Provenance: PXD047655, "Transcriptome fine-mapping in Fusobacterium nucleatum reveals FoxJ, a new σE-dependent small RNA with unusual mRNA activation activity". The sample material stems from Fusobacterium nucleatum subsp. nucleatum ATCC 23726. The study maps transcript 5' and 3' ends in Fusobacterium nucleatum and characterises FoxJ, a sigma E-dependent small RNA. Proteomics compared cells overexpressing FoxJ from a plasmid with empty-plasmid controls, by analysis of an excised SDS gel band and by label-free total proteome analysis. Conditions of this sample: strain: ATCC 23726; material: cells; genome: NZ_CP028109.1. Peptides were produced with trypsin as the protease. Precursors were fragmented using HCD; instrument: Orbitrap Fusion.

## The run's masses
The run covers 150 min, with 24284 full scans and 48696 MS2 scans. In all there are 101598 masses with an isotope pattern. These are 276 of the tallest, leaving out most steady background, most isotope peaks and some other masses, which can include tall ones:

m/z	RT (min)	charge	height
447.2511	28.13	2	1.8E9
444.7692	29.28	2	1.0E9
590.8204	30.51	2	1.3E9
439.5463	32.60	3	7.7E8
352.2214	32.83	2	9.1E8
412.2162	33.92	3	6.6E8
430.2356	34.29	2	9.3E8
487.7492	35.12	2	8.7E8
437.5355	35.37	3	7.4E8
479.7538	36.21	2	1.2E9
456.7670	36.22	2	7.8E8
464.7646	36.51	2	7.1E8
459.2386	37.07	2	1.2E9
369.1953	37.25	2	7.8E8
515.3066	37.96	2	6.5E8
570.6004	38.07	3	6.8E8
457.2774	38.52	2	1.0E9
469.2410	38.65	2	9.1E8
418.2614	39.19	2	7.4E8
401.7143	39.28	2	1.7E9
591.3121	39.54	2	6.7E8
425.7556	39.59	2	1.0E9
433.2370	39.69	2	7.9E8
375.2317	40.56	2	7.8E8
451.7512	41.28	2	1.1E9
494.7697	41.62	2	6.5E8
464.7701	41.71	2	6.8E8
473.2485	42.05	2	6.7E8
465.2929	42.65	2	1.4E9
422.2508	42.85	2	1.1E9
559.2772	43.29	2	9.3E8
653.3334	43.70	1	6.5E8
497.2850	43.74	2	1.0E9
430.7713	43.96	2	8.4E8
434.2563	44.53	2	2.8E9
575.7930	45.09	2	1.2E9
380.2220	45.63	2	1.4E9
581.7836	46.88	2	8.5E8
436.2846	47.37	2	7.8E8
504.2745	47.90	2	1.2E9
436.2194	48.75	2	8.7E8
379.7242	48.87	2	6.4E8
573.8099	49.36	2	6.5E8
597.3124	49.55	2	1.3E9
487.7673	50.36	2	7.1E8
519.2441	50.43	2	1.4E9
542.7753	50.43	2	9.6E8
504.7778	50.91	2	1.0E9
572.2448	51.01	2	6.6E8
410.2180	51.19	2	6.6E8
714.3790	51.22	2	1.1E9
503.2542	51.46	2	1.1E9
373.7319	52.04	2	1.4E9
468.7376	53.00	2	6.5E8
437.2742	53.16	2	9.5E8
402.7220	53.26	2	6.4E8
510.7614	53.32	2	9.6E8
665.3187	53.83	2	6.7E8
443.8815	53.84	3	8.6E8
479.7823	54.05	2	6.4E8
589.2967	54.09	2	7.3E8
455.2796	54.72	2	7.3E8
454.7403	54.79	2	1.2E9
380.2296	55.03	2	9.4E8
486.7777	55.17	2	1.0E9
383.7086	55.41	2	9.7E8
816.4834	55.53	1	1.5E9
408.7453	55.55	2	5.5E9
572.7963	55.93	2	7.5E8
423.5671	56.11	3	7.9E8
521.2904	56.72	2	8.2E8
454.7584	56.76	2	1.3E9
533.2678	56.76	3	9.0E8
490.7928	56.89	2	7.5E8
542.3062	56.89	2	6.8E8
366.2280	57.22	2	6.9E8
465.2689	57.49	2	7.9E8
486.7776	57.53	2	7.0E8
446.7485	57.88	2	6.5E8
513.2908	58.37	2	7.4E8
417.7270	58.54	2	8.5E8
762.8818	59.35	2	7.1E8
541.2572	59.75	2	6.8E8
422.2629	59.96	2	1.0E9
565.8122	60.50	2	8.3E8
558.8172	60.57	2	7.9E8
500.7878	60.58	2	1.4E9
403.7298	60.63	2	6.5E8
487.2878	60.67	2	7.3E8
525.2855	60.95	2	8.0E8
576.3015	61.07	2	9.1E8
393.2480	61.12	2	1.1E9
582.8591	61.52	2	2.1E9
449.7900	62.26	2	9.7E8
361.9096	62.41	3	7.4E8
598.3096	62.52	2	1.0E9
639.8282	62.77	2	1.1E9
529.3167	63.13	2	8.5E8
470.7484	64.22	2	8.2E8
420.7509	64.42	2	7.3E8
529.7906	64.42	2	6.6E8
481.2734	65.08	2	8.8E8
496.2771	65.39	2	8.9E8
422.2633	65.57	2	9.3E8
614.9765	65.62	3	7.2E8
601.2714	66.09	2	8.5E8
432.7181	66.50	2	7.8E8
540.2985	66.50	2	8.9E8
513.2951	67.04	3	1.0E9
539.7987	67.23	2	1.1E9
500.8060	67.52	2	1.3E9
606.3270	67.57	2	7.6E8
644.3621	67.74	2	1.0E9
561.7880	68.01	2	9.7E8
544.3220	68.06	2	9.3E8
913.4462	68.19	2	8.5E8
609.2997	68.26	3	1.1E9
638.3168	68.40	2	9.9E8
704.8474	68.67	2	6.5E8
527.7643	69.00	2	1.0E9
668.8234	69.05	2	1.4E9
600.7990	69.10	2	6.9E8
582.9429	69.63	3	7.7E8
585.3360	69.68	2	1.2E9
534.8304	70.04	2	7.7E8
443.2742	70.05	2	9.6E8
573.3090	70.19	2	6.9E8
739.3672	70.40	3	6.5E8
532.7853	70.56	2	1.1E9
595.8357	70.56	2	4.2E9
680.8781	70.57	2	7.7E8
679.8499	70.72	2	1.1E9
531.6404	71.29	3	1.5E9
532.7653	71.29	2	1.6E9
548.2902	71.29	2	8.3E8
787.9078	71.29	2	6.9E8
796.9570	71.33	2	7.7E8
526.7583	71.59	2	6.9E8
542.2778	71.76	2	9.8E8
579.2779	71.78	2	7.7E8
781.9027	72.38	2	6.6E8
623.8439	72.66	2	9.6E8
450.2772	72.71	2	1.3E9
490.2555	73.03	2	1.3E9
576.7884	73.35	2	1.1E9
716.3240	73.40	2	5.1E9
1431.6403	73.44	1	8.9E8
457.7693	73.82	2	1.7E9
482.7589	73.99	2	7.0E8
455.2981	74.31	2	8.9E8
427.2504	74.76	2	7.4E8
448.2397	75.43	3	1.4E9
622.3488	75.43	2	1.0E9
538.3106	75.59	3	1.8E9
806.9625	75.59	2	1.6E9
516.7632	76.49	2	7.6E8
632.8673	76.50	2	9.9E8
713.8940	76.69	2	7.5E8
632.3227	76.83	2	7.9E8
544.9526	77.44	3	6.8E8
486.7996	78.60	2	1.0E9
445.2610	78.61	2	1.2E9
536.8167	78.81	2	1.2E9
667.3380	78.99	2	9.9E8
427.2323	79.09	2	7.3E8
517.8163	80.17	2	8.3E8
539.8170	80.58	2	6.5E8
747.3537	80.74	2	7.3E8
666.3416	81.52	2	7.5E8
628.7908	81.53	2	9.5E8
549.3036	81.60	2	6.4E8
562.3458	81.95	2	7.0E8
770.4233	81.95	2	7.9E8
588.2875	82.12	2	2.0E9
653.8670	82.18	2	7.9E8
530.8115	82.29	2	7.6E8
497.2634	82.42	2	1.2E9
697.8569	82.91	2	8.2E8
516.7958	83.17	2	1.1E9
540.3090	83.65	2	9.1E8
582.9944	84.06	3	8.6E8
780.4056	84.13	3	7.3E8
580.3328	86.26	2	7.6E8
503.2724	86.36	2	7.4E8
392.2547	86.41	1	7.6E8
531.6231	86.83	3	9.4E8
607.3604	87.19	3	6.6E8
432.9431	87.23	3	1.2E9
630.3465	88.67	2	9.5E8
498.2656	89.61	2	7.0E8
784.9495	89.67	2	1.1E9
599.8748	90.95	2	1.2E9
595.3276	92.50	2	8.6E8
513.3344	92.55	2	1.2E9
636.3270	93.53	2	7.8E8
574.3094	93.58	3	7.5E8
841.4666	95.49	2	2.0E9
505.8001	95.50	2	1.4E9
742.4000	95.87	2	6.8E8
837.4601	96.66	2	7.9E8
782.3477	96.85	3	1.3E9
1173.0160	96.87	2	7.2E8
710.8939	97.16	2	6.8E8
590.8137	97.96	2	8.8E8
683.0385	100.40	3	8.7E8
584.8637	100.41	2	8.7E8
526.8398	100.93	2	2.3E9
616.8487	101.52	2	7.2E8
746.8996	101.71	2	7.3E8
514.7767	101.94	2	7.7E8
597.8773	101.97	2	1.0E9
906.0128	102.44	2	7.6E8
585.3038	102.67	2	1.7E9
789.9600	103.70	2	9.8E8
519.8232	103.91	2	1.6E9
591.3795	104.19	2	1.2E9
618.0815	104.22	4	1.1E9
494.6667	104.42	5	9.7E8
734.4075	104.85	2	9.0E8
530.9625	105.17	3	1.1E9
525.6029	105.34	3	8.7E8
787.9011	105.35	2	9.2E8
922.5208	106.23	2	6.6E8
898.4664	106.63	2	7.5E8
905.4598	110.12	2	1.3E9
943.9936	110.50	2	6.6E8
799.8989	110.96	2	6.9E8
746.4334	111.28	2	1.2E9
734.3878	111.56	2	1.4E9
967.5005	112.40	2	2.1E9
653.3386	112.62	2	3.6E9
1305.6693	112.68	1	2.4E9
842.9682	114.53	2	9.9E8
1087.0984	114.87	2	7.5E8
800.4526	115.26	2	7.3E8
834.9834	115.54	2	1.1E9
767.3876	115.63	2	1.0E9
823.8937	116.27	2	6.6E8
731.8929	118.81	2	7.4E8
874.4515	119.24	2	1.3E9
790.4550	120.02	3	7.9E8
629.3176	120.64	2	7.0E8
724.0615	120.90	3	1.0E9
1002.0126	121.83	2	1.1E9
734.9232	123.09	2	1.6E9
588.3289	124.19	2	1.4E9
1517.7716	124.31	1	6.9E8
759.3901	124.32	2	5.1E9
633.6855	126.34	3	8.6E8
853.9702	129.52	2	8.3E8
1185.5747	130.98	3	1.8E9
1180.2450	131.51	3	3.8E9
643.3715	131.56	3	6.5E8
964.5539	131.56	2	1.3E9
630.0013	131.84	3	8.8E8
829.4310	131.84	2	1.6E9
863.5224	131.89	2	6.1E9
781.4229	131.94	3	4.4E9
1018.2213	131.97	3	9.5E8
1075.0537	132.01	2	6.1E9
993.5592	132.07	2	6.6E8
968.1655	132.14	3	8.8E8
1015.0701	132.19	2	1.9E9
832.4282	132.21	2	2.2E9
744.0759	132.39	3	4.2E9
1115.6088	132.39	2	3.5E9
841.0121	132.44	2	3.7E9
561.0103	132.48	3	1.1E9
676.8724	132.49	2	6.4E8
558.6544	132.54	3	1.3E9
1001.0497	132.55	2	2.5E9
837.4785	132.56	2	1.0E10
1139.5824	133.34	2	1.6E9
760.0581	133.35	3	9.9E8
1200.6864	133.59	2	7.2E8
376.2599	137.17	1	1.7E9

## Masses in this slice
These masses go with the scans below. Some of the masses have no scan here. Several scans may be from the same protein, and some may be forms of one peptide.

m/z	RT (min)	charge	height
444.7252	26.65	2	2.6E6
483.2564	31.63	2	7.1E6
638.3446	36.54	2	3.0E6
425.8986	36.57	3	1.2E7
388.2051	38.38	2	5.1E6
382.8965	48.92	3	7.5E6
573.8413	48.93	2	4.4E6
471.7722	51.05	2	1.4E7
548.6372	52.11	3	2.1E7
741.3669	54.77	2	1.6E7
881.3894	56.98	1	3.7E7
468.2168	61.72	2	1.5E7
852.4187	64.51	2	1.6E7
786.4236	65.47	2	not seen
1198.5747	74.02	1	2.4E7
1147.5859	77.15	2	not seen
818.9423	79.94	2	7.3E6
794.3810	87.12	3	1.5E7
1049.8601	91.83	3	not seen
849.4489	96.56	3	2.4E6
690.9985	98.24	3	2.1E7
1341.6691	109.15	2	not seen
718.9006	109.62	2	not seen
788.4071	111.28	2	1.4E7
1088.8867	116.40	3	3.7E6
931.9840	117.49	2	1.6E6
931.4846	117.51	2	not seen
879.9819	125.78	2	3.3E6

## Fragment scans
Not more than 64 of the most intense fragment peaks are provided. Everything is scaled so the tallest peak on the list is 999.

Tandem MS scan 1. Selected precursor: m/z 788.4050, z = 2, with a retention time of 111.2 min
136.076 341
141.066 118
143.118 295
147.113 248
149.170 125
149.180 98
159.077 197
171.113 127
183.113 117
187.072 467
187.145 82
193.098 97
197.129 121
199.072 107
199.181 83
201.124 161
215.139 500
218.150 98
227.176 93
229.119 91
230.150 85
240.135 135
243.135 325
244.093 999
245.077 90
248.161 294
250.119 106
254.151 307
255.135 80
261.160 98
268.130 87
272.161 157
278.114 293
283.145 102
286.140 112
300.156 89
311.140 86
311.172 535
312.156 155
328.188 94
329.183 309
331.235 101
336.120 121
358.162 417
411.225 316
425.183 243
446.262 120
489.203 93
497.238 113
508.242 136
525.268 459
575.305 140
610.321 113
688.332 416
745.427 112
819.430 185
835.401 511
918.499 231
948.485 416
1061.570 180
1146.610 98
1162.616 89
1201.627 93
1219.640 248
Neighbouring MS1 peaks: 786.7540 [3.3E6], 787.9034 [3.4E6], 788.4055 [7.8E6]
First choice: ADGLGTLLFYNYTK
Confidence in the match: 0.50
Alternatives: ADGIGTLLFYNYTK (0.50)
The sequence fits with Ile and with Leu.
Source protein: Autotransporter domain-containing protein (C7Y58_02630, A0ABN5J2N5)
Ion assignments for the leading candidate: 147.113: y1+ +K, 248.161: y2+ +T, 411.225: y3+ +Y, 525.268: y4+ +N, 688.332: y5+ +Y, 835.401: y6+ +F, 948.485: y7+ +L, 1061.570: y8+ +L, 1162.616: y9+ +T, 1219.640: y10+ +G, 610.321: y10++, 187.072: b2+ +AD, 244.093: b3+ +G, 230.150: y2-H2O+, 508.242: y4-NH3+, 1201.627: y10-H2O+, 497.238: b6-H2O+, 159.077: a2+, 143.118: GL-CO internal, 171.113: GL internal, 187.145: TL-CO internal, 197.129: TL-H2O internal, 199.181: LL-CO internal, 215.139: TL internal, 227.176: LL internal, 250.119: YN-CO internal, 254.151: LGT-H2O internal, 261.160: LF internal, 272.161: LGT internal, 278.114: YN internal, 283.145: FY-CO internal, 286.140: DGL internal, 311.140: FY internal, 329.183: GLGT internal, 425.183: FYN internal, 136.076: immonium Y
Probable second peptide in the scan: LEDANLVMIEDLAK, charge 2, m/z 787.41; its peaks: 218.150: y2+, 243.135: b2+, 331.235: y3+, 358.162: b3+, 446.262: y4+, 575.305: y5+, 819.430: y7+, 918.499: y8+

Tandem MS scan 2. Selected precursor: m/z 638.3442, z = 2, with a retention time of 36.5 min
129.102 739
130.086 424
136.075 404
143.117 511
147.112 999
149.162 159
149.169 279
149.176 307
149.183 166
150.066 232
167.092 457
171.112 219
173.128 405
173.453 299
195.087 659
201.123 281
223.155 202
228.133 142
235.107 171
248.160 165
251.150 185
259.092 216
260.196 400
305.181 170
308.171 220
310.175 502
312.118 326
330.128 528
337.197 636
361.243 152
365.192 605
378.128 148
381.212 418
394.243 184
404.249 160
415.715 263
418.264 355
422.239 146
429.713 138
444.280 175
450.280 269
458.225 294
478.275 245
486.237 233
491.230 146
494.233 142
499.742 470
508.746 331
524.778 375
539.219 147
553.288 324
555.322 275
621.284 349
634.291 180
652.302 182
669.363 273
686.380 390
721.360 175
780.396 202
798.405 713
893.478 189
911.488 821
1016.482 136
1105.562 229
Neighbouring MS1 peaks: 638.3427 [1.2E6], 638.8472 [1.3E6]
First choice: GLGHIENHGTIK
Confidence in the match: 0.99
Source protein: Autotransporter domain-containing protein (C7Y58_02630, A0ABN5J2N5)
Ion assignments: 147.112: y1+ +K, 260.196: y2+ +I, 361.243: y3+ +T, 418.264: y4+ +G, 555.322: y5+ +H, 669.363: y6+ +N, 798.405: y7+ +E, 911.488: y8+ +I, 524.778: y9++ +H, 1105.562: y10+ +G, 553.288: y10++, 171.112: b2+ +GL, 228.133: b3+ +G, 365.192: b4+ +H, 478.275: b5+ +I, 721.360: b7+ +EN, 429.713: b8++ +H, 458.225: b9++ +G, 1016.482: b10+ +T, 508.746: b10++, 129.102: y1-H2O+, 130.086: y1-NH3+, 780.396: y7-H2O+, 893.478: y8-H2O+, 499.742: b10-H2O++, 143.117: a2+, 337.197: a4+, 450.280: a5+, 167.092: GH-CO internal, 195.087: GH internal, 223.155: HI-CO internal, 251.150: HI internal, 308.171: LGH internal, 494.233: HIEN internal

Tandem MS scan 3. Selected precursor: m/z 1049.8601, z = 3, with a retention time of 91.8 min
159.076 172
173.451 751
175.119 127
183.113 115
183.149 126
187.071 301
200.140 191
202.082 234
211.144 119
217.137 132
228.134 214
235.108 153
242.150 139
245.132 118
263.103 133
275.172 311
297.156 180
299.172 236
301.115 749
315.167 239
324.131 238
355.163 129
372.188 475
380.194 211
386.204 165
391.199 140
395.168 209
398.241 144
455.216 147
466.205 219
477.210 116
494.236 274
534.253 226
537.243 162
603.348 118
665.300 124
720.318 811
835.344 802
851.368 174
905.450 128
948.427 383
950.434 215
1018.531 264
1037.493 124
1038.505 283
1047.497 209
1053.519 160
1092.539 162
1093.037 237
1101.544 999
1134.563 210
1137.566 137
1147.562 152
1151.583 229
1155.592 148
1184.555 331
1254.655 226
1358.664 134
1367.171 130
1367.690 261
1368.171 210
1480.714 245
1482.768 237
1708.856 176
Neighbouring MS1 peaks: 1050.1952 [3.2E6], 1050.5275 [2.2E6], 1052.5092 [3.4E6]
First choice: NSIGIQVYAPPANNPNTVIHVIN[Deamidated]GESGDGAK
Confidence in the match: 0.90
Source protein: Autotransporter domain-containing protein (C7Y58_02630, A0ABN5J2N5)
Ion assignments: 275.172: y3+ +GAK, 534.253: y6+ +SGD, 720.318: y8+ +GE, 835.344: y9+ +N[Deamidated], 948.427: y10+ +I, 1047.497: y11+ +V, 1184.555: y12+ +H, 1708.856: y17+, 1101.544: y22++, 202.082: b2+ +NS, 315.167: b3+ +I, 372.188: b4+ +G, 200.140: y2-H2O+, 466.205: y10-NH3++, 1092.539: y22-H2O++, 1093.037: y22-NH3++, 297.156: b3-H2O+, 355.163: b4-NH3+, 159.076: GE-CO internal, 187.071: GE internal, 228.134: QV internal, 235.108: YA internal, 242.150: IQ internal, 299.172: GIQ internal, 301.115: GDGA internal, 380.194: PPAN internal, 391.199: QVY internal, 398.241: GIQV internal, 494.236: PPANN internal

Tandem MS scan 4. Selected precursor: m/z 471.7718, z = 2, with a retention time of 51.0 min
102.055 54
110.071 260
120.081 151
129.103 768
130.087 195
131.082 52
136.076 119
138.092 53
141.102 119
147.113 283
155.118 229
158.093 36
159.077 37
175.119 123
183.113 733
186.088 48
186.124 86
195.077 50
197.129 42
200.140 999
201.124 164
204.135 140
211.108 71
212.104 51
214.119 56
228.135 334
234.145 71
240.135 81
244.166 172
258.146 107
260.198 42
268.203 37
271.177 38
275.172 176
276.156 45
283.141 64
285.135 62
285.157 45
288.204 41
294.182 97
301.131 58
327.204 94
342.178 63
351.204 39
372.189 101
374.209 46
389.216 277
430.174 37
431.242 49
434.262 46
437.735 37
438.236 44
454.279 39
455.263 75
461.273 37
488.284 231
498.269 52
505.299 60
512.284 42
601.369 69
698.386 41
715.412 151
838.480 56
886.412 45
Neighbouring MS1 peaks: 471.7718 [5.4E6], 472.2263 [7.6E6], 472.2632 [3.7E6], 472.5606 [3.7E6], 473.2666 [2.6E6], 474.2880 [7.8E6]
First choice: NINIVNAGK
Confidence in the match: 0.99
Source protein: Autotransporter domain-containing protein (C7Y58_02630, A0ABN5J2N5)
Ion assignments: 147.113: y1+ +K, 204.135: y2+ +G, 275.172: y3+ +A, 389.216: y4+ +N, 488.284: y5+ +V, 601.369: y6+ +I, 715.412: y7+ +N, 228.135: b2+ +NI, 342.178: b3+ +N, 455.263: b4+ +I, 129.103: y1-H2O+, 130.087: y1-NH3+, 186.124: y2-H2O+, 258.146: y3-NH3+, 372.189: y4-NH3+, 698.386: y7-NH3+, 211.108: b2-NH3+, 438.236: b4-NH3+, 200.140: a2+, 158.093: NA-CO internal, 186.088: NA internal, 214.119: VN internal, 285.157: VNA internal, 327.204: NIV internal

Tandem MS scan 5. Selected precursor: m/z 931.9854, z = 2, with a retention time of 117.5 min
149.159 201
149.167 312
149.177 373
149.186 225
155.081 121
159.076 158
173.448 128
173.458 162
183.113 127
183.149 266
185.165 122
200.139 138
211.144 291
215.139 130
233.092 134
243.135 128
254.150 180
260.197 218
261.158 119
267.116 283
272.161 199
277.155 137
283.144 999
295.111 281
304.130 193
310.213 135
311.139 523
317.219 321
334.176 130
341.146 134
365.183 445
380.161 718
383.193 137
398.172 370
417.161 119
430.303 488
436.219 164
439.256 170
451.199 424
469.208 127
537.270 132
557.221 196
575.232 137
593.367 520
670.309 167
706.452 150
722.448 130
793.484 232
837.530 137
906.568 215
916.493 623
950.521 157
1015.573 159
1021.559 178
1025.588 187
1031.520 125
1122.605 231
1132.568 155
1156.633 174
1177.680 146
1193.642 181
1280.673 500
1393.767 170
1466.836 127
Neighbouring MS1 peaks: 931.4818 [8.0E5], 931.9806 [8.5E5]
First choice: FYSAISATADEIYLGLK as its M+1 isotope
Confidence in the match: 0.99
Source protein: Peptidase, U32 family (HMPREF0397_1788, D5RF03)
Ion assignments: 260.197: y2+ +LK, 317.219: y3+ +G, 430.303: y4+ +L, 593.367: y5+ +Y, 706.452: y6+ +I, 950.521: y8+ +DE, 1021.559: y9+ +A, 1122.605: y10+ +T, 1193.642: y11+ +A, 1280.673: y12+ +S, 1393.767: y13+ +I, 311.139: b2+ +FY, 398.172: b3+ +S, 469.208: b4+ +A, 380.161: b3-H2O+, 451.199: b4-H2O+, 283.144: a2+, 159.076: SA internal, 215.139: EI-CO internal, 243.135: EI internal, 254.150: SAI-H2O internal, 272.161: SAI internal, 277.155: IY internal, 334.176: YLG internal, 417.161: TADE internal

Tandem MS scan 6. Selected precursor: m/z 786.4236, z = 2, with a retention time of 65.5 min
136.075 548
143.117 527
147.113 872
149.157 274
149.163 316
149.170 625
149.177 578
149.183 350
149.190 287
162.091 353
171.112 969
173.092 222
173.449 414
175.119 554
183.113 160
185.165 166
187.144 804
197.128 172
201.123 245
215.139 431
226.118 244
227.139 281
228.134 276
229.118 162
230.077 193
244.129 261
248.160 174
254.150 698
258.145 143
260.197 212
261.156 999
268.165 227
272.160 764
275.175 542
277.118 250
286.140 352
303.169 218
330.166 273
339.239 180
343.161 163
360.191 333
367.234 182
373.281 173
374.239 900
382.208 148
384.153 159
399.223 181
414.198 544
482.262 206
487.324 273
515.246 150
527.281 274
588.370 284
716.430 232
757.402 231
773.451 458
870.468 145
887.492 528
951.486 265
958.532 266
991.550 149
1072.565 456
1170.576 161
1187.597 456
First choice: VATLDNANGGATILNK
Confidence in the match: 0.99
Source protein: Autotransporter domain-containing protein (C7Y58_02630, A0ABN5J2N5)
Ion assignments: 147.113: y1+ +K, 261.156: y2+ +N, 374.239: y3+ +L, 487.324: y4+ +I, 588.370: y5+ +T, 716.430: y7+ +GA, 773.451: y8+ +G, 887.492: y9+ +N, 958.532: y10+ +A, 1072.565: y11+ +N, 1187.597: y12+ +D, 171.112: b2+ +VA, 272.160: b3+ +T, 244.129: y2-NH3+, 870.468: y9-NH3+, 1170.576: y12-NH3+, 254.150: b3-H2O+, 367.234: b4-H2O+, 482.262: b5-H2O+, 143.117: a2+, 173.092: AT internal, 187.144: TL-CO internal, 197.128: TL-H2O internal, 201.123: LD-CO internal, 215.139: TL internal, 228.134: LN internal, 229.118: LD internal, 230.077: DN internal, 330.166: TLD internal, 343.161: LDN internal, 414.198: LDNA internal

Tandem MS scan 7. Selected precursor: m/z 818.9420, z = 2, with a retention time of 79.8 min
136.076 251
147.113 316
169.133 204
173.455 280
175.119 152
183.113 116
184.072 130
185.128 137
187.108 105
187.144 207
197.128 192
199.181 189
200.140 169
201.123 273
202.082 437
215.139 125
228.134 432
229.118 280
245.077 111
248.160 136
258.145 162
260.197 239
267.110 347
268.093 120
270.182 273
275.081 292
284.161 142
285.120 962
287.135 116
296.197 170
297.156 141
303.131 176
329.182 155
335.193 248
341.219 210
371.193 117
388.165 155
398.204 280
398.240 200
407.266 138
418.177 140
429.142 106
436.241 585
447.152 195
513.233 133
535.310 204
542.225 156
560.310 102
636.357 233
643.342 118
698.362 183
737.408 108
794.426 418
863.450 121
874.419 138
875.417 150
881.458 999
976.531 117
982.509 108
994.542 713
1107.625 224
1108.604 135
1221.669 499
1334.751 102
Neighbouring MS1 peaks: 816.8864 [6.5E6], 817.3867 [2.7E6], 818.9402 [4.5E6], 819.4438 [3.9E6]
First choice: NSTINLLSGTTVTSTK
Confidence in the match: 0.99
Source protein: Autotransporter domain-containing protein (C7Y58_02630, A0ABN5J2N5)
Ion assignments: 147.113: y1+ +K, 248.160: y2+ +T, 335.193: y3+ +S, 436.241: y4+ +T, 535.310: y5+ +V, 636.357: y6+ +T, 737.408: y7+ +T, 794.426: y8+ +G, 881.458: y9+ +S, 994.542: y10+ +L, 1107.625: y11+ +L, 1221.669: y12+ +N, 1334.751: y13+ +I, 202.082: b2+ +NS, 303.131: b3+ +T, 643.342: b6+ +INL, 863.450: y9-H2O+, 976.531: y10-H2O+, 184.072: b2-H2O+, 285.120: b3-H2O+, 398.204: b4-H2O+, 513.233: b5-NH3+, 183.113: LS-H2O internal, 187.144: TI-CO internal, 197.128: TI-H2O internal, 200.140: IN-CO internal, 201.123: LS internal, 215.139: TI internal, 228.134: IN internal, 258.145: LSG internal, 329.182: TIN internal, 341.219: INL internal

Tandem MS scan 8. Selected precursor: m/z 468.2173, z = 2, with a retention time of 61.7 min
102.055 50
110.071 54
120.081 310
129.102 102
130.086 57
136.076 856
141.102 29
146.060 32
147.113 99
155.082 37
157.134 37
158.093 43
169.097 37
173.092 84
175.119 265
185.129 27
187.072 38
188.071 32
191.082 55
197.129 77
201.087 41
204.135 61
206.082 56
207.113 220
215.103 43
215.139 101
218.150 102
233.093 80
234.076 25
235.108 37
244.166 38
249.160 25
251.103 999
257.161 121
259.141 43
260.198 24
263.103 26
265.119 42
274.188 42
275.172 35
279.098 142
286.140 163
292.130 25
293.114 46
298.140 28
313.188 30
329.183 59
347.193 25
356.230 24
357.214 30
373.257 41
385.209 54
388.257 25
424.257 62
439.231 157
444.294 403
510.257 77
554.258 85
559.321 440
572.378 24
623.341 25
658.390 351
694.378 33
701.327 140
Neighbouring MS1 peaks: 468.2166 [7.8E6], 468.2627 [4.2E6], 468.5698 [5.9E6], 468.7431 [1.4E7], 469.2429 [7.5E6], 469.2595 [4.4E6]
First choice: AYFDYTR
Confidence in the match: 0.95
Source protein: Autotransporter domain-containing protein (C7Y58_02630, A0ABN5J2N5)
Ion assignments: 175.119: y1+ +R, 439.231: y3+ +YT, 554.258: y4+ +D, 701.327: y5+ +F, 235.108: b2+ +AY, 158.093: y1-NH3+, 259.141: y2-NH3+, 207.113: a2+, 120.081: immonium F, 136.076: immonium Y
Probable second peptide in the scan: DYVDAVVR, charge 2, m/z 468.74; its peaks: 274.188: y2+, 279.098: b2+, 373.257: y3+, 444.294: y4+, 559.321: y5+, 658.390: y6+

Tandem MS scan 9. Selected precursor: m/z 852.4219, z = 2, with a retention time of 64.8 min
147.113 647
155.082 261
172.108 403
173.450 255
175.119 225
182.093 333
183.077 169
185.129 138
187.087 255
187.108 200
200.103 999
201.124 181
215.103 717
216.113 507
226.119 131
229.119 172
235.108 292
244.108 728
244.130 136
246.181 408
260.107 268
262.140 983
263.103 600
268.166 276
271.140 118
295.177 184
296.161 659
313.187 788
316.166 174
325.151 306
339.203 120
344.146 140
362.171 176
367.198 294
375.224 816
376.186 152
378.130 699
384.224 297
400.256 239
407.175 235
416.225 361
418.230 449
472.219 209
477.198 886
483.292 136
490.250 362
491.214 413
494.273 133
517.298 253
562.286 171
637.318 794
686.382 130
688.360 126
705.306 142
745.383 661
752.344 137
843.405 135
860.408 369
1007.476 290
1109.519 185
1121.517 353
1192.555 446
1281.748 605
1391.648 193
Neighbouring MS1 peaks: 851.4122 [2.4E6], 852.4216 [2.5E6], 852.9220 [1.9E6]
First choice: QAIAQANFDGGNVGDVK
Confidence in the match: 0.99
Source protein: Autotransporter domain-containing protein (C7Y58_02630, A0ABN5J2N5)
Ion assignments: 147.113: y1+ +K, 246.181: y2+ +V, 418.230: y4+ +GD, 517.298: y5+ +V, 688.360: y7+ +GN, 745.383: y8+ +G, 860.408: y9+ +D, 1007.476: y10+ +F, 1121.517: y11+ +N, 1192.555: y12+ +A, 1391.648: y14+ +AQ, 200.103: b2+ +QA, 313.187: b3+ +I, 384.224: b4+ +A, 182.093: b2-H2O+, 183.077: b2-NH3+, 295.177: b3-H2O+, 296.161: b3-NH3+, 367.198: b4-NH3+, 494.273: b5-H2O+, 172.108: a2+, 271.140: AQA internal

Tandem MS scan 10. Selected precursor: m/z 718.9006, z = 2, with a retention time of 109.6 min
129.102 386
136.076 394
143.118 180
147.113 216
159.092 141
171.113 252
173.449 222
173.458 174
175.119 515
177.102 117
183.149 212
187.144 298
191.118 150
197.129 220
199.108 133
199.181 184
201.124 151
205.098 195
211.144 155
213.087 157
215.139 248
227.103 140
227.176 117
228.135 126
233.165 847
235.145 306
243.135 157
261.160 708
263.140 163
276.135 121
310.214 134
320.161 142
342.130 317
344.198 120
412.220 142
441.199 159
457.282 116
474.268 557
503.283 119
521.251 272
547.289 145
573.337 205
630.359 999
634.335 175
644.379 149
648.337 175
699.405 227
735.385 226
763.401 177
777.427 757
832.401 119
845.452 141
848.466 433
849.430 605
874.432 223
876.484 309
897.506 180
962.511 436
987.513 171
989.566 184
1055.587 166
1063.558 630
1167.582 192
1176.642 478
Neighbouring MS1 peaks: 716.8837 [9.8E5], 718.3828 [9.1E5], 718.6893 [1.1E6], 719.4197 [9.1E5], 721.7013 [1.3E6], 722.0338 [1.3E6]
First choice: IFLTLNTIMTNR
Confidence in the match: 0.99
Source protein: Peptidase, U32 family (HMPREF0397_1788, D5RF03)
Ion assignments: 175.119: y1+ +R, 521.251: y4+ +MTN, 634.335: y5+ +I, 735.385: y6+ +T, 849.430: y7+ +N, 962.511: y8+ +L, 1063.558: y9+ +T, 1176.642: y10+ +L, 261.160: b2+ +IF, 832.401: y7-NH3+, 457.282: b4-H2O+, 233.165: a2+

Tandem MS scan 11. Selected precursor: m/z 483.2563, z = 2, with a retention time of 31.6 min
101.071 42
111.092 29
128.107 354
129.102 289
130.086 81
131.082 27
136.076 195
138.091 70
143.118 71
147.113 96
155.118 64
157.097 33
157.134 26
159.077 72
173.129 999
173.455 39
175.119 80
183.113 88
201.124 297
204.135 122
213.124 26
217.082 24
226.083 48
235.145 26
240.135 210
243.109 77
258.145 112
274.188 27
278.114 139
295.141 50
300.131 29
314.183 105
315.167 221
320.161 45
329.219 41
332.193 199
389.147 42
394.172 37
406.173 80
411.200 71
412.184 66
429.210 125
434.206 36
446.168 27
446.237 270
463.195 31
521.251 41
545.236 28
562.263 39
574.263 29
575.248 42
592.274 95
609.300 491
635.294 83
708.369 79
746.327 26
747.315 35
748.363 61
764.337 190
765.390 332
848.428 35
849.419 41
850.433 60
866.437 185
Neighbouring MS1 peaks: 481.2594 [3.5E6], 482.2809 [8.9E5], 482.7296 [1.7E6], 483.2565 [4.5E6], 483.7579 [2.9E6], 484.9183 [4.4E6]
First choice: VTGVYNQGK
Confidence in the match: 0.99
Source protein: Autotransporter domain-containing protein (C7Y58_02630, A0ABN5J2N5)
Ion assignments: 147.113: y1+ +K, 204.135: y2+ +G, 332.193: y3+ +Q, 446.237: y4+ +N, 609.300: y5+ +Y, 708.369: y6+ +V, 765.390: y7+ +G, 866.437: y8+ +T, 201.124: b2+ +VT, 258.145: b3+ +G, 129.102: y1-H2O+, 130.086: y1-NH3+, 314.183: y3-H2O+, 315.167: y3-NH3+, 429.210: y4-NH3+, 592.274: y5-NH3+, 748.363: y7-NH3+, 848.428: y8-H2O+, 849.419: y8-NH3+, 183.113: b2-H2O+, 240.135: b3-H2O+, 173.129: a2+, 131.082: TG-CO internal, 157.097: GV internal, 159.077: TG internal, 243.109: NQ internal, 278.114: YN internal, 300.131: NQG internal, 320.161: GVY internal, 406.173: YNQ internal, 434.206: GVYN internal, 463.195: YNQG internal, 101.071: immonium Q, 136.076: immonium Y

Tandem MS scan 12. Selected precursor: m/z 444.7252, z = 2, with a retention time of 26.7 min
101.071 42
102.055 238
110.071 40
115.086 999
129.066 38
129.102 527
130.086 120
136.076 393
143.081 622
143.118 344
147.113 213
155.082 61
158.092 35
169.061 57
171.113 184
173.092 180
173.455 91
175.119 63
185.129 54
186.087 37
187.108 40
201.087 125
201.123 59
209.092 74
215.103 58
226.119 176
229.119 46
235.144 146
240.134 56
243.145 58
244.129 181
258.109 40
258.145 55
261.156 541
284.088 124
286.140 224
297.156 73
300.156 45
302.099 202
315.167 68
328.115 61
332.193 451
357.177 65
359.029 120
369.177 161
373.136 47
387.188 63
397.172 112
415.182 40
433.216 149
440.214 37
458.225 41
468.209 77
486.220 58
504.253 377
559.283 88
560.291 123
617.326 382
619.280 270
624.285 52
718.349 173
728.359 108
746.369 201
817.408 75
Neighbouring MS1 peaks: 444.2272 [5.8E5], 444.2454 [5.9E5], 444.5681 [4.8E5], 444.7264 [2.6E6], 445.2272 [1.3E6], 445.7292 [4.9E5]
First choice: AAEGDLANK
Confidence in the match: 0.99
Source protein: Autotransporter domain-containing protein (C7Y58_02630, A0ABN5J2N5)
Ion assignments: 147.113: y1+ +K, 261.156: y2+ +N, 332.193: y3+ +A, 617.326: y6+ +GDL, 746.369: y7+ +E, 817.408: y8+ +A, 143.081: b2+ +AA, 129.102: y1-H2O+, 130.086: y1-NH3+, 243.145: y2-H2O+, 315.167: y3-NH3+, 728.359: y7-H2O+, 115.086: a2+, 244.129: a3+, 258.109: AEG internal, 284.088: EGD-H2O internal, 286.140: GDL internal, 300.156: DLA internal, 302.099: EGD internal, 357.177: GDLA internal, 373.136: AEGD internal, 415.182: EGDL internal, 102.055: immonium E
Probable second peptide in the scan: AVVDAGGSGR, charge 2, m/z 444.73; its peaks: 171.113: b2+, 175.119: y1+, 433.216: y5+, 504.253: y6+, 619.280: y7+, 718.349: y8+

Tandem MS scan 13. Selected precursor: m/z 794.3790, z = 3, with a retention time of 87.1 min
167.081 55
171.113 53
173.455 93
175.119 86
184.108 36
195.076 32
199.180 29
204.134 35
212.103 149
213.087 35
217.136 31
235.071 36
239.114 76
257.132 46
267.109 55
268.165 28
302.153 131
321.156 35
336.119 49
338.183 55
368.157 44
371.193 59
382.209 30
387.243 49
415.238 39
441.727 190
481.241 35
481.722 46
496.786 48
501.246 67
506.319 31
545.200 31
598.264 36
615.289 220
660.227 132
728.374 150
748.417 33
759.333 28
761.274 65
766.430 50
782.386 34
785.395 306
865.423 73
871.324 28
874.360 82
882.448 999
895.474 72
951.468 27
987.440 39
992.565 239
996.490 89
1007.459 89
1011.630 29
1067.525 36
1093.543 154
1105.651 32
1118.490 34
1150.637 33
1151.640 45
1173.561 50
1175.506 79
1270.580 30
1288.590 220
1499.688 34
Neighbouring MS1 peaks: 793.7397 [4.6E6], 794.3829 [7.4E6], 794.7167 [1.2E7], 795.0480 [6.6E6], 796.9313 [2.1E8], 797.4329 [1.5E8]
First choice: IGMILTHEYDDPNPGINYYR
Confidence in the match: 0.99
Source protein: Autotransporter domain-containing protein (C7Y58_02630, A0ABN5J2N5)
Ion assignments: 175.119: y1+ +R, 338.183: y2+ +Y, 501.246: y3+ +Y, 615.289: y4+ +N, 728.374: y5+ +I, 785.395: y6+ +G, 882.448: y7+ +P, 441.727: y7++, 996.490: y8+ +N, 1093.543: y9+ +P, 171.113: b2+ +IG, 302.153: b3+ +M, 415.238: b4+ +I, 766.430: b7+ +LTH, 895.474: b8+ +E, 1173.561: b10+ +YD, 1288.590: b11+ +D, 1499.688: b13+ +PN, 321.156: y2-NH3+, 598.264: y4-NH3+, 865.423: y7-NH3+, 748.417: b7-H2O+, 1270.580: b11-H2O+, 387.243: a4+, 184.108: PN-CO internal, 212.103: PN internal, 213.087: DP internal, 239.114: TH internal, 267.109: HE internal, 268.165: PGI internal, 368.157: THE internal, 382.209: NPGI internal, 481.241: LTHE internal, 545.200: HEYD internal

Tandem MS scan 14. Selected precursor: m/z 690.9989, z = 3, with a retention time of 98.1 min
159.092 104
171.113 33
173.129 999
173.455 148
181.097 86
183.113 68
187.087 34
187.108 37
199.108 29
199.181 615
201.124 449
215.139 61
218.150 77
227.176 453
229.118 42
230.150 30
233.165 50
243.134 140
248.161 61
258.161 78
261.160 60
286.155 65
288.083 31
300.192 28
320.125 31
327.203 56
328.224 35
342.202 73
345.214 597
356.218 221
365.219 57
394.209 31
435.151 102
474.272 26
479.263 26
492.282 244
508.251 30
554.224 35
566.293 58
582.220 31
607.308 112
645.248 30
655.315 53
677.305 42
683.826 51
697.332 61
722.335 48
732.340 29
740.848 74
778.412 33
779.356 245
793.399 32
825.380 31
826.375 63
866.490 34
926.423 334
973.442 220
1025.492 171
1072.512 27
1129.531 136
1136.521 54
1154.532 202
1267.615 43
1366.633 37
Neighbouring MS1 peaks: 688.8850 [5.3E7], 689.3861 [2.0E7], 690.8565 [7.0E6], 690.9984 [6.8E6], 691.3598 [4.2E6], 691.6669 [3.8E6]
First choice: unknown
Seems to contain ions of: ILEVFGDDFPTK, charge 2, m/z 690.86; its peaks: 227.176: b2+, 248.161: y2+, 345.214: y3+, 356.218: b3+, 492.282: y4+, 607.308: y5+, 722.335: y6+, 779.356: y7+, 926.423: y8+, 1025.492: y9+, 1154.532: y10+, 1267.615: y11+

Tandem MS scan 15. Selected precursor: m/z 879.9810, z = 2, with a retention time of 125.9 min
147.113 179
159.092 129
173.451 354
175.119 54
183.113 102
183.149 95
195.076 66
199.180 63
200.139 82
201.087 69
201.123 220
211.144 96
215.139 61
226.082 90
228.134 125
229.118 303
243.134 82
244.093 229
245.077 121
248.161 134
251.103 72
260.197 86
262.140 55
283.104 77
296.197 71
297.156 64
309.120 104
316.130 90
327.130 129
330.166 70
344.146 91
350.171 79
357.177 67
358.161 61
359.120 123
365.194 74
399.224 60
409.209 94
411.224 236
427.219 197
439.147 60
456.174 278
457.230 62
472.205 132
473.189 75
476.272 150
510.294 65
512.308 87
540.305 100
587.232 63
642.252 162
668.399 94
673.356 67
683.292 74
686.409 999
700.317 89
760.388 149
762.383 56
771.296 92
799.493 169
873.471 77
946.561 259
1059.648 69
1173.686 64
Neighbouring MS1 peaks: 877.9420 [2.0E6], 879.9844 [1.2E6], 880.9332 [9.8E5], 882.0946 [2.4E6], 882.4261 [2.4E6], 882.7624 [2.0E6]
First choice: IDIDENIFIPLSELK
Confidence in the match: 0.99
Source protein: Peptidase, U32 family (HMPREF0397_1788, D5RF03)
Ion assignments: 147.113: y1+ +K, 260.197: y2+ +L, 476.272: y4+ +SE, 686.409: y6+ +PL, 799.493: y7+ +I, 946.561: y8+ +F, 1059.648: y9+ +I, 1173.686: y10+ +N, 229.118: b2+ +ID, 457.230: b4+ +ID, 700.317: b6+ +EN, 668.399: y6-H2O+, 683.292: b6-NH3+, 201.123: a2+, 330.166: LSE internal, 344.146: DID internal, 357.177: ENI internal, 358.161: IDE internal, 359.120: DEN internal, 427.219: PLSE internal, 472.205: IDEN internal, 473.189: DIDE internal, 540.305: PLSEL internal

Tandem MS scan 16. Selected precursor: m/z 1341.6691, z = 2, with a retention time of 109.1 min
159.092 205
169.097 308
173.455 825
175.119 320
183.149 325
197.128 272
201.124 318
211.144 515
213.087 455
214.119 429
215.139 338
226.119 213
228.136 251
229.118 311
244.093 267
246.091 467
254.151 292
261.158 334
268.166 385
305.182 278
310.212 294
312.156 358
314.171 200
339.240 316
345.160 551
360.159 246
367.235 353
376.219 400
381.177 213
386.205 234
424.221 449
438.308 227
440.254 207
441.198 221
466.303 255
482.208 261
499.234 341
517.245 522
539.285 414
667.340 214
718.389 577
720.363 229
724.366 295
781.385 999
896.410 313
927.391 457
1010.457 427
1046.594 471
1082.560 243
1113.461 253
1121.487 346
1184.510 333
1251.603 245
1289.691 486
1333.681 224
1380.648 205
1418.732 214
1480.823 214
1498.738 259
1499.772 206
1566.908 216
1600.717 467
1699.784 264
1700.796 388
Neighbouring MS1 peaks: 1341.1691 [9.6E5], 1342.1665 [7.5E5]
First choice: ATVNMVGPLVVGYEIQNDGGGAYAGTK as its M+1 isotope
Confidence in the match: 0.99
Source protein: Autotransporter domain-containing protein (C7Y58_02630, A0ABN5J2N5)
Ion assignments: 305.182: y3+ +GTK, 376.219: y4+ +A, 539.285: y5+ +Y, 667.340: y7+ +GA, 724.366: y8+ +G, 781.385: y9+ +G, 896.410: y10+ +D, 1010.457: y11+ +N, 1251.603: y13+ +IQ, 1380.648: y14+ +E, 1600.717: y16+ +GY, 1699.784: y17+ +V, 386.205: b4+, 517.245: b5+ +M, 1121.487: y12-NH3+, 254.151: b3-H2O+, 499.234: b5-H2O+, 268.166: GPL internal, 310.212: PLV internal, 345.160: VNM internal, 367.235: VGPL internal, 466.303: PLVVG internal, 1700.796: y17+ M+1

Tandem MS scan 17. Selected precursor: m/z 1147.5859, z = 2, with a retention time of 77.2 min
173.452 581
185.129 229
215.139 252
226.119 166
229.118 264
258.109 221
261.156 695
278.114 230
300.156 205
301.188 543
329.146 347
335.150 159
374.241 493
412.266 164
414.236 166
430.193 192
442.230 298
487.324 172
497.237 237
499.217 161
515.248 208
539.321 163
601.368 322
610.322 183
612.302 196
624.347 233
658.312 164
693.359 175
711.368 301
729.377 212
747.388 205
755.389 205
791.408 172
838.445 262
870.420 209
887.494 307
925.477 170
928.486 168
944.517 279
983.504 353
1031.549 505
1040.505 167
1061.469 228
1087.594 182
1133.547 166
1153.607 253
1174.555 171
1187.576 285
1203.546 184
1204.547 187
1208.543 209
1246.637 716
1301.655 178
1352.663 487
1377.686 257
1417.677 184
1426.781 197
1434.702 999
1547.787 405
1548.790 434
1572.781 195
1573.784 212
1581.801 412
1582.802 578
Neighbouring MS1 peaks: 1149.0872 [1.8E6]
First choice: ITSTGTSVLGMSQSGGTQNIINK
Confidence in the match: 0.99
Source protein: Autotransporter domain-containing protein (C7Y58_02630, A0ABN5J2N5)
Ion assignments: 261.156: y2+ +NK, 374.241: y3+ +I, 487.324: y4+ +I, 601.368: y5+ +N, 887.494: y8+ +GTQ, 944.517: y9+ +G, 1031.549: y10+ +S, 1246.637: y12+ +SQ, 1377.686: y13+ +M, 1434.702: y14+ +G, 1547.787: y15+ +L, 215.139: b2+ +IT, 747.388: b8+, 1417.677: y14-NH3+, 442.230: b5-H2O+, 729.377: b8-H2O+, 1548.790: y15+ M+1

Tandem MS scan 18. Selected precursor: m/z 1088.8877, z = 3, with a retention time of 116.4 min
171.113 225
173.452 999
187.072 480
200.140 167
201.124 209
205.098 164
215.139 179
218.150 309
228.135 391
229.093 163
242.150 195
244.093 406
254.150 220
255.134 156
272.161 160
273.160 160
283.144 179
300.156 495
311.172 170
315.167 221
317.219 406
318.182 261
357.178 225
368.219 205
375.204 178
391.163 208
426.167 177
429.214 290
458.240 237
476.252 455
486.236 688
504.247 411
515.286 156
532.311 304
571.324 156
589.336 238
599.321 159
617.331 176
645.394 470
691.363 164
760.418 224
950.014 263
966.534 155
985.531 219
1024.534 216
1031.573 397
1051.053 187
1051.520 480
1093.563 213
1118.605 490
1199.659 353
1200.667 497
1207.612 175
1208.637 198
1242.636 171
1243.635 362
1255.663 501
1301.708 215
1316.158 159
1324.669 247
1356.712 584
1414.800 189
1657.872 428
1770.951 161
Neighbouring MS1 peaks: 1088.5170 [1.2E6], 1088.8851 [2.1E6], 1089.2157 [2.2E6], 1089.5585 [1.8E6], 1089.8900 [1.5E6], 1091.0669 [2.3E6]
First choice: EGIFGIYANNSEAGAISTITHSGTIDLSQVAK
Confidence in the match: 0.99
Source protein: Autotransporter domain-containing protein (C7Y58_02630, A0ABN5J2N5)
Ion assignments: 218.150: y2+ +AK, 317.219: y3+ +V, 532.311: y5+ +SQ, 645.394: y6+ +L, 760.418: y7+ +D, 1031.573: y10+ +GTI, 1118.605: y11+ +S, 1255.663: y12+ +H, 1356.712: y13+ +T, 1657.872: y16+ +STI, 1770.951: y17+ +I, 950.014: y19++ +GA, 985.531: y20++ +A, 1093.563: y22++ +SE, 1207.612: y24++ +NN, 1324.669: y26++ +YA, 187.072: b2+ +EG, 300.156: b3+ +I, 504.247: b5+ +FG, 617.331: b6+ +I, 200.140: y2-H2O+, 201.124: y2-NH3+, 515.286: y5-NH3+, 1316.158: y26-NH3++, 429.214: b4-H2O+, 486.236: b5-H2O+, 599.321: b6-H2O+, 272.161: a3+, 476.252: a5+, 589.336: a6+, 171.113: GI internal, 205.098: FG internal, 215.139: TI internal, 228.135: QV internal, 229.093: NN internal, 242.150: GAI internal, 315.167: SQV internal, 318.182: GIF internal, 375.204: GIFG internal

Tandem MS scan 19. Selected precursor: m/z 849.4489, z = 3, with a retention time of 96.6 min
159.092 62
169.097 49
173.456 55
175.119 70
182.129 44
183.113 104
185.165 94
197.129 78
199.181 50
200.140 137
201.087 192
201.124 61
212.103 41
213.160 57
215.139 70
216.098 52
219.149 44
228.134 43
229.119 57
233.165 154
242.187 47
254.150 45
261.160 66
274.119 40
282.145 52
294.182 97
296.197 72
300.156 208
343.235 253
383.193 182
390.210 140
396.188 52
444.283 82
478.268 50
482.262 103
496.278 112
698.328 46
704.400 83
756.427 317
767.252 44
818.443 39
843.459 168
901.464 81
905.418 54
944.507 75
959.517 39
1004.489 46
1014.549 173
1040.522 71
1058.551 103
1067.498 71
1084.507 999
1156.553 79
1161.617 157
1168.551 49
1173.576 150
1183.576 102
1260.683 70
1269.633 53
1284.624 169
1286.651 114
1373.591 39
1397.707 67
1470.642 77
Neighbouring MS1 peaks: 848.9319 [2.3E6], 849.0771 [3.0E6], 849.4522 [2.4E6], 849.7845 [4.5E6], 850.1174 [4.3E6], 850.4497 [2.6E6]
First choice: LKLDENSTLFVLDNTSPNTTPVK
Confidence in the match: 0.99
Source protein: Autotransporter domain-containing protein (C7Y58_02630, A0ABN5J2N5)
Ion assignments: 343.235: y3+ +PVK, 444.283: y4+ +T, 756.427: y7+ +PNT, 843.459: y8+ +S, 944.507: y9+ +T, 1058.551: y10+ +N, 1173.576: y11+ +D, 1286.651: y12+ +L, 242.187: b2+ +LK, 901.464: b8+, 1014.549: b9+ +L, 1161.617: b10+ +F, 1260.683: b11+ +V, 1156.553: y11-NH3+, 1269.633: y12-NH3+, 282.145: TTP-H2O internal, 300.156: TTP internal

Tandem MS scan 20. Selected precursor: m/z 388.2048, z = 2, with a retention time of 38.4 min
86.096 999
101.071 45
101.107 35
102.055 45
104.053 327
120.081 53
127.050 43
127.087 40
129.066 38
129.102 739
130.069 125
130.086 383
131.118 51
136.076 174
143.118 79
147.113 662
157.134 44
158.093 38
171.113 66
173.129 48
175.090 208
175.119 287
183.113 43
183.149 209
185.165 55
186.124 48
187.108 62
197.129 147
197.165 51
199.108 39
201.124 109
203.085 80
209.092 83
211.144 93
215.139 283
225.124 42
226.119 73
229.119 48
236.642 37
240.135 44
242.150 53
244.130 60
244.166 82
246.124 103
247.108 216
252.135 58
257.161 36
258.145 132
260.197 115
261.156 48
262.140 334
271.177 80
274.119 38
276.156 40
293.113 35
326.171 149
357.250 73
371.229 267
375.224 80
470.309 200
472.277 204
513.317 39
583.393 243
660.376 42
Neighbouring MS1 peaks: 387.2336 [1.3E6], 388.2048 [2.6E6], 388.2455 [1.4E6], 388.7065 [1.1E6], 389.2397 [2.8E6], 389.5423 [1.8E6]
First choice: MATPIDK
Confidence in the match: 0.99
Source protein: Autotransporter domain-containing protein (C7Y58_02630, A0ABN5J2N5)
Ion assignments: 147.113: y1+ +K, 262.140: y2+ +D, 375.224: y3+ +I, 472.277: y4+ +P, 236.642: y4++, 203.085: b2+ +MA, 129.102: y1-H2O+, 130.086: y1-NH3+, 244.130: y2-H2O+, 175.090: a2+, 326.171: PID internal, 86.096: immonium L/I, 101.107: immonium K, 104.053: immonium M

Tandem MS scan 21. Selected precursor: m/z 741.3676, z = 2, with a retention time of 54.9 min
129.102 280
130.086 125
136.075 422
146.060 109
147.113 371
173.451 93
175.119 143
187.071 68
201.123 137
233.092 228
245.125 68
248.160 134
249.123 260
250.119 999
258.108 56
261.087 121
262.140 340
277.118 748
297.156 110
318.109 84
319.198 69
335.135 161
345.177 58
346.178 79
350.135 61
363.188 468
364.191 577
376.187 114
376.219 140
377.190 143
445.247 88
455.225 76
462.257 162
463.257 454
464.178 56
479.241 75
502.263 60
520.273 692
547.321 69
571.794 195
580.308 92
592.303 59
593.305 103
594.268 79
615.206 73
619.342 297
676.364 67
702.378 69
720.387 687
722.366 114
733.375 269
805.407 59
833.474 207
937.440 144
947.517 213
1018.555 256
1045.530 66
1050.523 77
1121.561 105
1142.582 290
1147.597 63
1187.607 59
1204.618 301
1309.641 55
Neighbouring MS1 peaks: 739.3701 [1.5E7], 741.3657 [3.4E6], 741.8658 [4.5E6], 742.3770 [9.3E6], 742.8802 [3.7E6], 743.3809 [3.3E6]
First choice: NYGEANITVGSGATK
Confidence in the match: 0.99
Source protein: Autotransporter domain-containing protein (C7Y58_02630, A0ABN5J2N5)
Ion assignments: 147.113: y1+ +K, 248.160: y2+ +T, 319.198: y3+ +A, 376.219: y4+ +G, 520.273: y6+ +GS, 619.342: y7+ +V, 720.387: y8+ +T, 833.474: y9+ +I, 947.517: y10+ +N, 1018.555: y11+ +A, 1147.597: y12+ +E, 1204.618: y13+ +G, 335.135: b3+ +NYG, 464.178: b4+ +E, 129.102: y1-H2O+, 130.086: y1-NH3+, 502.263: y6-H2O+, 702.378: y8-H2O+, 261.087: b2-NH3+, 318.109: b3-NH3+, 250.119: a2+, 187.071: GE internal, 201.123: TV internal, 258.108: GEA internal, 345.177: TVGS internal, 350.135: YGE internal, 136.075: immonium Y

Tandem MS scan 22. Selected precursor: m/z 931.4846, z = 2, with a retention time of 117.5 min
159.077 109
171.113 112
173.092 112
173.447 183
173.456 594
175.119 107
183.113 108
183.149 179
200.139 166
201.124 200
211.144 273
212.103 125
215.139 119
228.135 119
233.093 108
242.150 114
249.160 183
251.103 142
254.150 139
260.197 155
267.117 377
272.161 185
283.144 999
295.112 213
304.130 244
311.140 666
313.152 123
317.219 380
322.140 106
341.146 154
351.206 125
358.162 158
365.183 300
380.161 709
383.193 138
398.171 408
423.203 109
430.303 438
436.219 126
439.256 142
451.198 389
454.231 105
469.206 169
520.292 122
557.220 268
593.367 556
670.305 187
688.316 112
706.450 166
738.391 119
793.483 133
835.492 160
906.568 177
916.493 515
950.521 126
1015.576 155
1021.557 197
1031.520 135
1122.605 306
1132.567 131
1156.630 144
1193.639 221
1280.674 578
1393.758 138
First choice: FYSAISATADEIYLGLK
Confidence in the match: 0.99
Source protein: Peptidase, U32 family (HMPREF0397_1788, D5RF03)
Ion assignments: 260.197: y2+ +LK, 317.219: y3+ +G, 430.303: y4+ +L, 593.367: y5+ +Y, 706.450: y6+ +I, 835.492: y7+ +E, 950.521: y8+ +D, 1021.557: y9+ +A, 1122.605: y10+ +T, 1193.639: y11+ +A, 1280.674: y12+ +S, 1393.758: y13+ +I, 311.140: b2+ +FY, 398.171: b3+ +S, 469.206: b4+ +A, 380.161: b3-H2O+, 451.198: b4-H2O+, 283.144: a2+, 159.077: SA internal, 171.113: LG internal, 173.092: AT internal, 183.113: IS-H2O internal, 201.124: IS internal, 233.093: YS-H2O internal, 251.103: YS internal, 254.150: SAI-H2O internal, 272.161: SAI internal, 304.130: YSA-H2O internal, 322.140: YSA internal, 358.162: DEI internal

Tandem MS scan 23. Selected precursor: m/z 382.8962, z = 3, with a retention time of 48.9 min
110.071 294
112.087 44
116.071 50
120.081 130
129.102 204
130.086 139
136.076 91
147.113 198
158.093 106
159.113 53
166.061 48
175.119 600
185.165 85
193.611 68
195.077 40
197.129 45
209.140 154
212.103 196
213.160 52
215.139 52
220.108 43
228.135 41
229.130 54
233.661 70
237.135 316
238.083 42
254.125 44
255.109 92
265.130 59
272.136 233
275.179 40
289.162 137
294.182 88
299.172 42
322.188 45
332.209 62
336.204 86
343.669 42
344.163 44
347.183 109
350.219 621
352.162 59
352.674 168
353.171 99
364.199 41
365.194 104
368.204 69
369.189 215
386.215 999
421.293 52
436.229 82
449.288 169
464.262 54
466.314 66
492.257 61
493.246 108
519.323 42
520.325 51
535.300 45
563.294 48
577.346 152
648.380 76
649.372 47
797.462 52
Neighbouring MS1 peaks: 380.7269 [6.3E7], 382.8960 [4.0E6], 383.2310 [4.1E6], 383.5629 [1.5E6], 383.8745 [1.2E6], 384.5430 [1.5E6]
First choice: IVHVQAIPNR
Confidence in the match: 0.99
Source protein: Autotransporter domain-containing protein (C7Y58_02630, A0ABN5J2N5)
Ion assignments: 175.119: y1+ +R, 289.162: y2+ +N, 386.215: y3+ +P, 193.611: y3++, 797.462: y7+, 213.160: b2+ +IV, 350.219: b3+ +H, 449.288: b4+ +V, 577.346: b5+ +Q, 648.380: b6+ +A, 158.093: y1-NH3+, 272.136: y2-NH3+, 368.204: y3-H2O+, 369.189: y3-NH3+, 332.209: b3-H2O+, 185.165: a2+, 421.293: a4+, 209.140: VH-CO internal, 212.103: PN internal, 228.135: VQ internal, 237.135: VH internal, 299.172: VQA internal, 336.204: VHV internal, 365.194: HVQ internal, 436.229: HVQA internal, 464.262: VHVQ internal, 110.071: immonium H, 112.087: immonium R-NH3

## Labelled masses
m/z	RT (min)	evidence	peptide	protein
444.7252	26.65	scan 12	AAEGDLANK	Autotransporter domain-containing protein (A0ABN5J2N5)
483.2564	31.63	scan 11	VTGVYNQGK	Autotransporter domain-containing protein (A0ABN5J2N5)
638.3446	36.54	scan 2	GLGHIENHGTIK	Autotransporter domain-containing protein (A0ABN5J2N5)
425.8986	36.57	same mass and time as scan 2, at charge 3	GLGHIENHGTIK	Autotransporter domain-containing protein (A0ABN5J2N5)
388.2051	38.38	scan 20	MATPIDK	Autotransporter domain-containing protein (A0ABN5J2N5)
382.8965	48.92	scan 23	IVHVQAIPNR	Autotransporter domain-containing protein (A0ABN5J2N5)
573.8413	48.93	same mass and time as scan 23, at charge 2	IVHVQAIPNR	Autotransporter domain-containing protein (A0ABN5J2N5)
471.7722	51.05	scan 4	NINIVNAGK	Autotransporter domain-containing protein (A0ABN5J2N5)
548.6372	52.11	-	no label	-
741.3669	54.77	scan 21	NYGEANITVGSGATK	Autotransporter domain-containing protein (A0ABN5J2N5)
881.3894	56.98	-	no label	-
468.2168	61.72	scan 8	AYFDYTR	Autotransporter domain-containing protein (A0ABN5J2N5)
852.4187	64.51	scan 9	QAIAQANFDGGNVGDVK	Autotransporter domain-containing protein (A0ABN5J2N5)
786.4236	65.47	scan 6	VATLDNANGGATILNK	Autotransporter domain-containing protein (A0ABN5J2N5)
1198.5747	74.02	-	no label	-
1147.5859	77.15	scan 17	ITSTGTSVLGMSQSGGTQNIINK	Autotransporter domain-containing protein (A0ABN5J2N5)
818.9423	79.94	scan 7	NSTINLLSGTTVTSTK	Autotransporter domain-containing protein (A0ABN5J2N5)
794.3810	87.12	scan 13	IGMILTHEYDDPNPGINYYR	Autotransporter domain-containing protein (A0ABN5J2N5)
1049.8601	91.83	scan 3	NSIGIQVYAPPANNPNTVIHVIN[Deamidated]GESGDGAK	Autotransporter domain-containing protein (A0ABN5J2N5)
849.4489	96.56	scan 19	LKLDENSTLFVLDNTSPNTTPVK	Autotransporter domain-containing protein (A0ABN5J2N5)
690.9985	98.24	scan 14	no label	-
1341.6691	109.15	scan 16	ATVNMVGPLVVGYEIQNDGGGAYAGTK as its M+1 isotope	Autotransporter domain-containing protein (A0ABN5J2N5)
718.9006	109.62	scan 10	IFLTLNTIMTNR	Peptidase, U32 family (D5RF03)
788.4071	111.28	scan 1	ADGLGTLLFYNYTK (I or L uncertain)	Autotransporter domain-containing protein (A0ABN5J2N5)
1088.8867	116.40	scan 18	EGIFGIYANNSEAGAISTITHSGTIDLSQVAK	Autotransporter domain-containing protein (A0ABN5J2N5)
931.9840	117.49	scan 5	FYSAISATADEIYLGLK as its M+1 isotope	Peptidase, U32 family (D5RF03)
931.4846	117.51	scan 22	FYSAISATADEIYLGLK	Peptidase, U32 family (D5RF03)
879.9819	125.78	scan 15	IDIDENIFIPLSELK	Peptidase, U32 family (D5RF03)

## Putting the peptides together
- Scans 1, 2, 3, 4, 6, 7, 8, 9, 11, 12, 13, 16, 17, 18, 19, 20, 21 and 23: 18 peptides of Autotransporter domain-containing protein (C7Y58_02630, A0ABN5J2N5). These scans cover residues 342-348, 377-385, 402-444, 525-544, 557-587, 831-839, 903-916, 977-999, 1083-1099, 1185-1193, 1201-1232, 1363-1378, 1467-1489, 1772-1783, 1878-1892, 1937-1946 and 2060-2066 of its 2429 residues.
- Scans 5, 10, 15 and 22: 3 peptides of Peptidase, U32 family (HMPREF0397_1788, D5RF03). These scans cover residues 13-29, 59-70 and 446-460 of its 720 residues.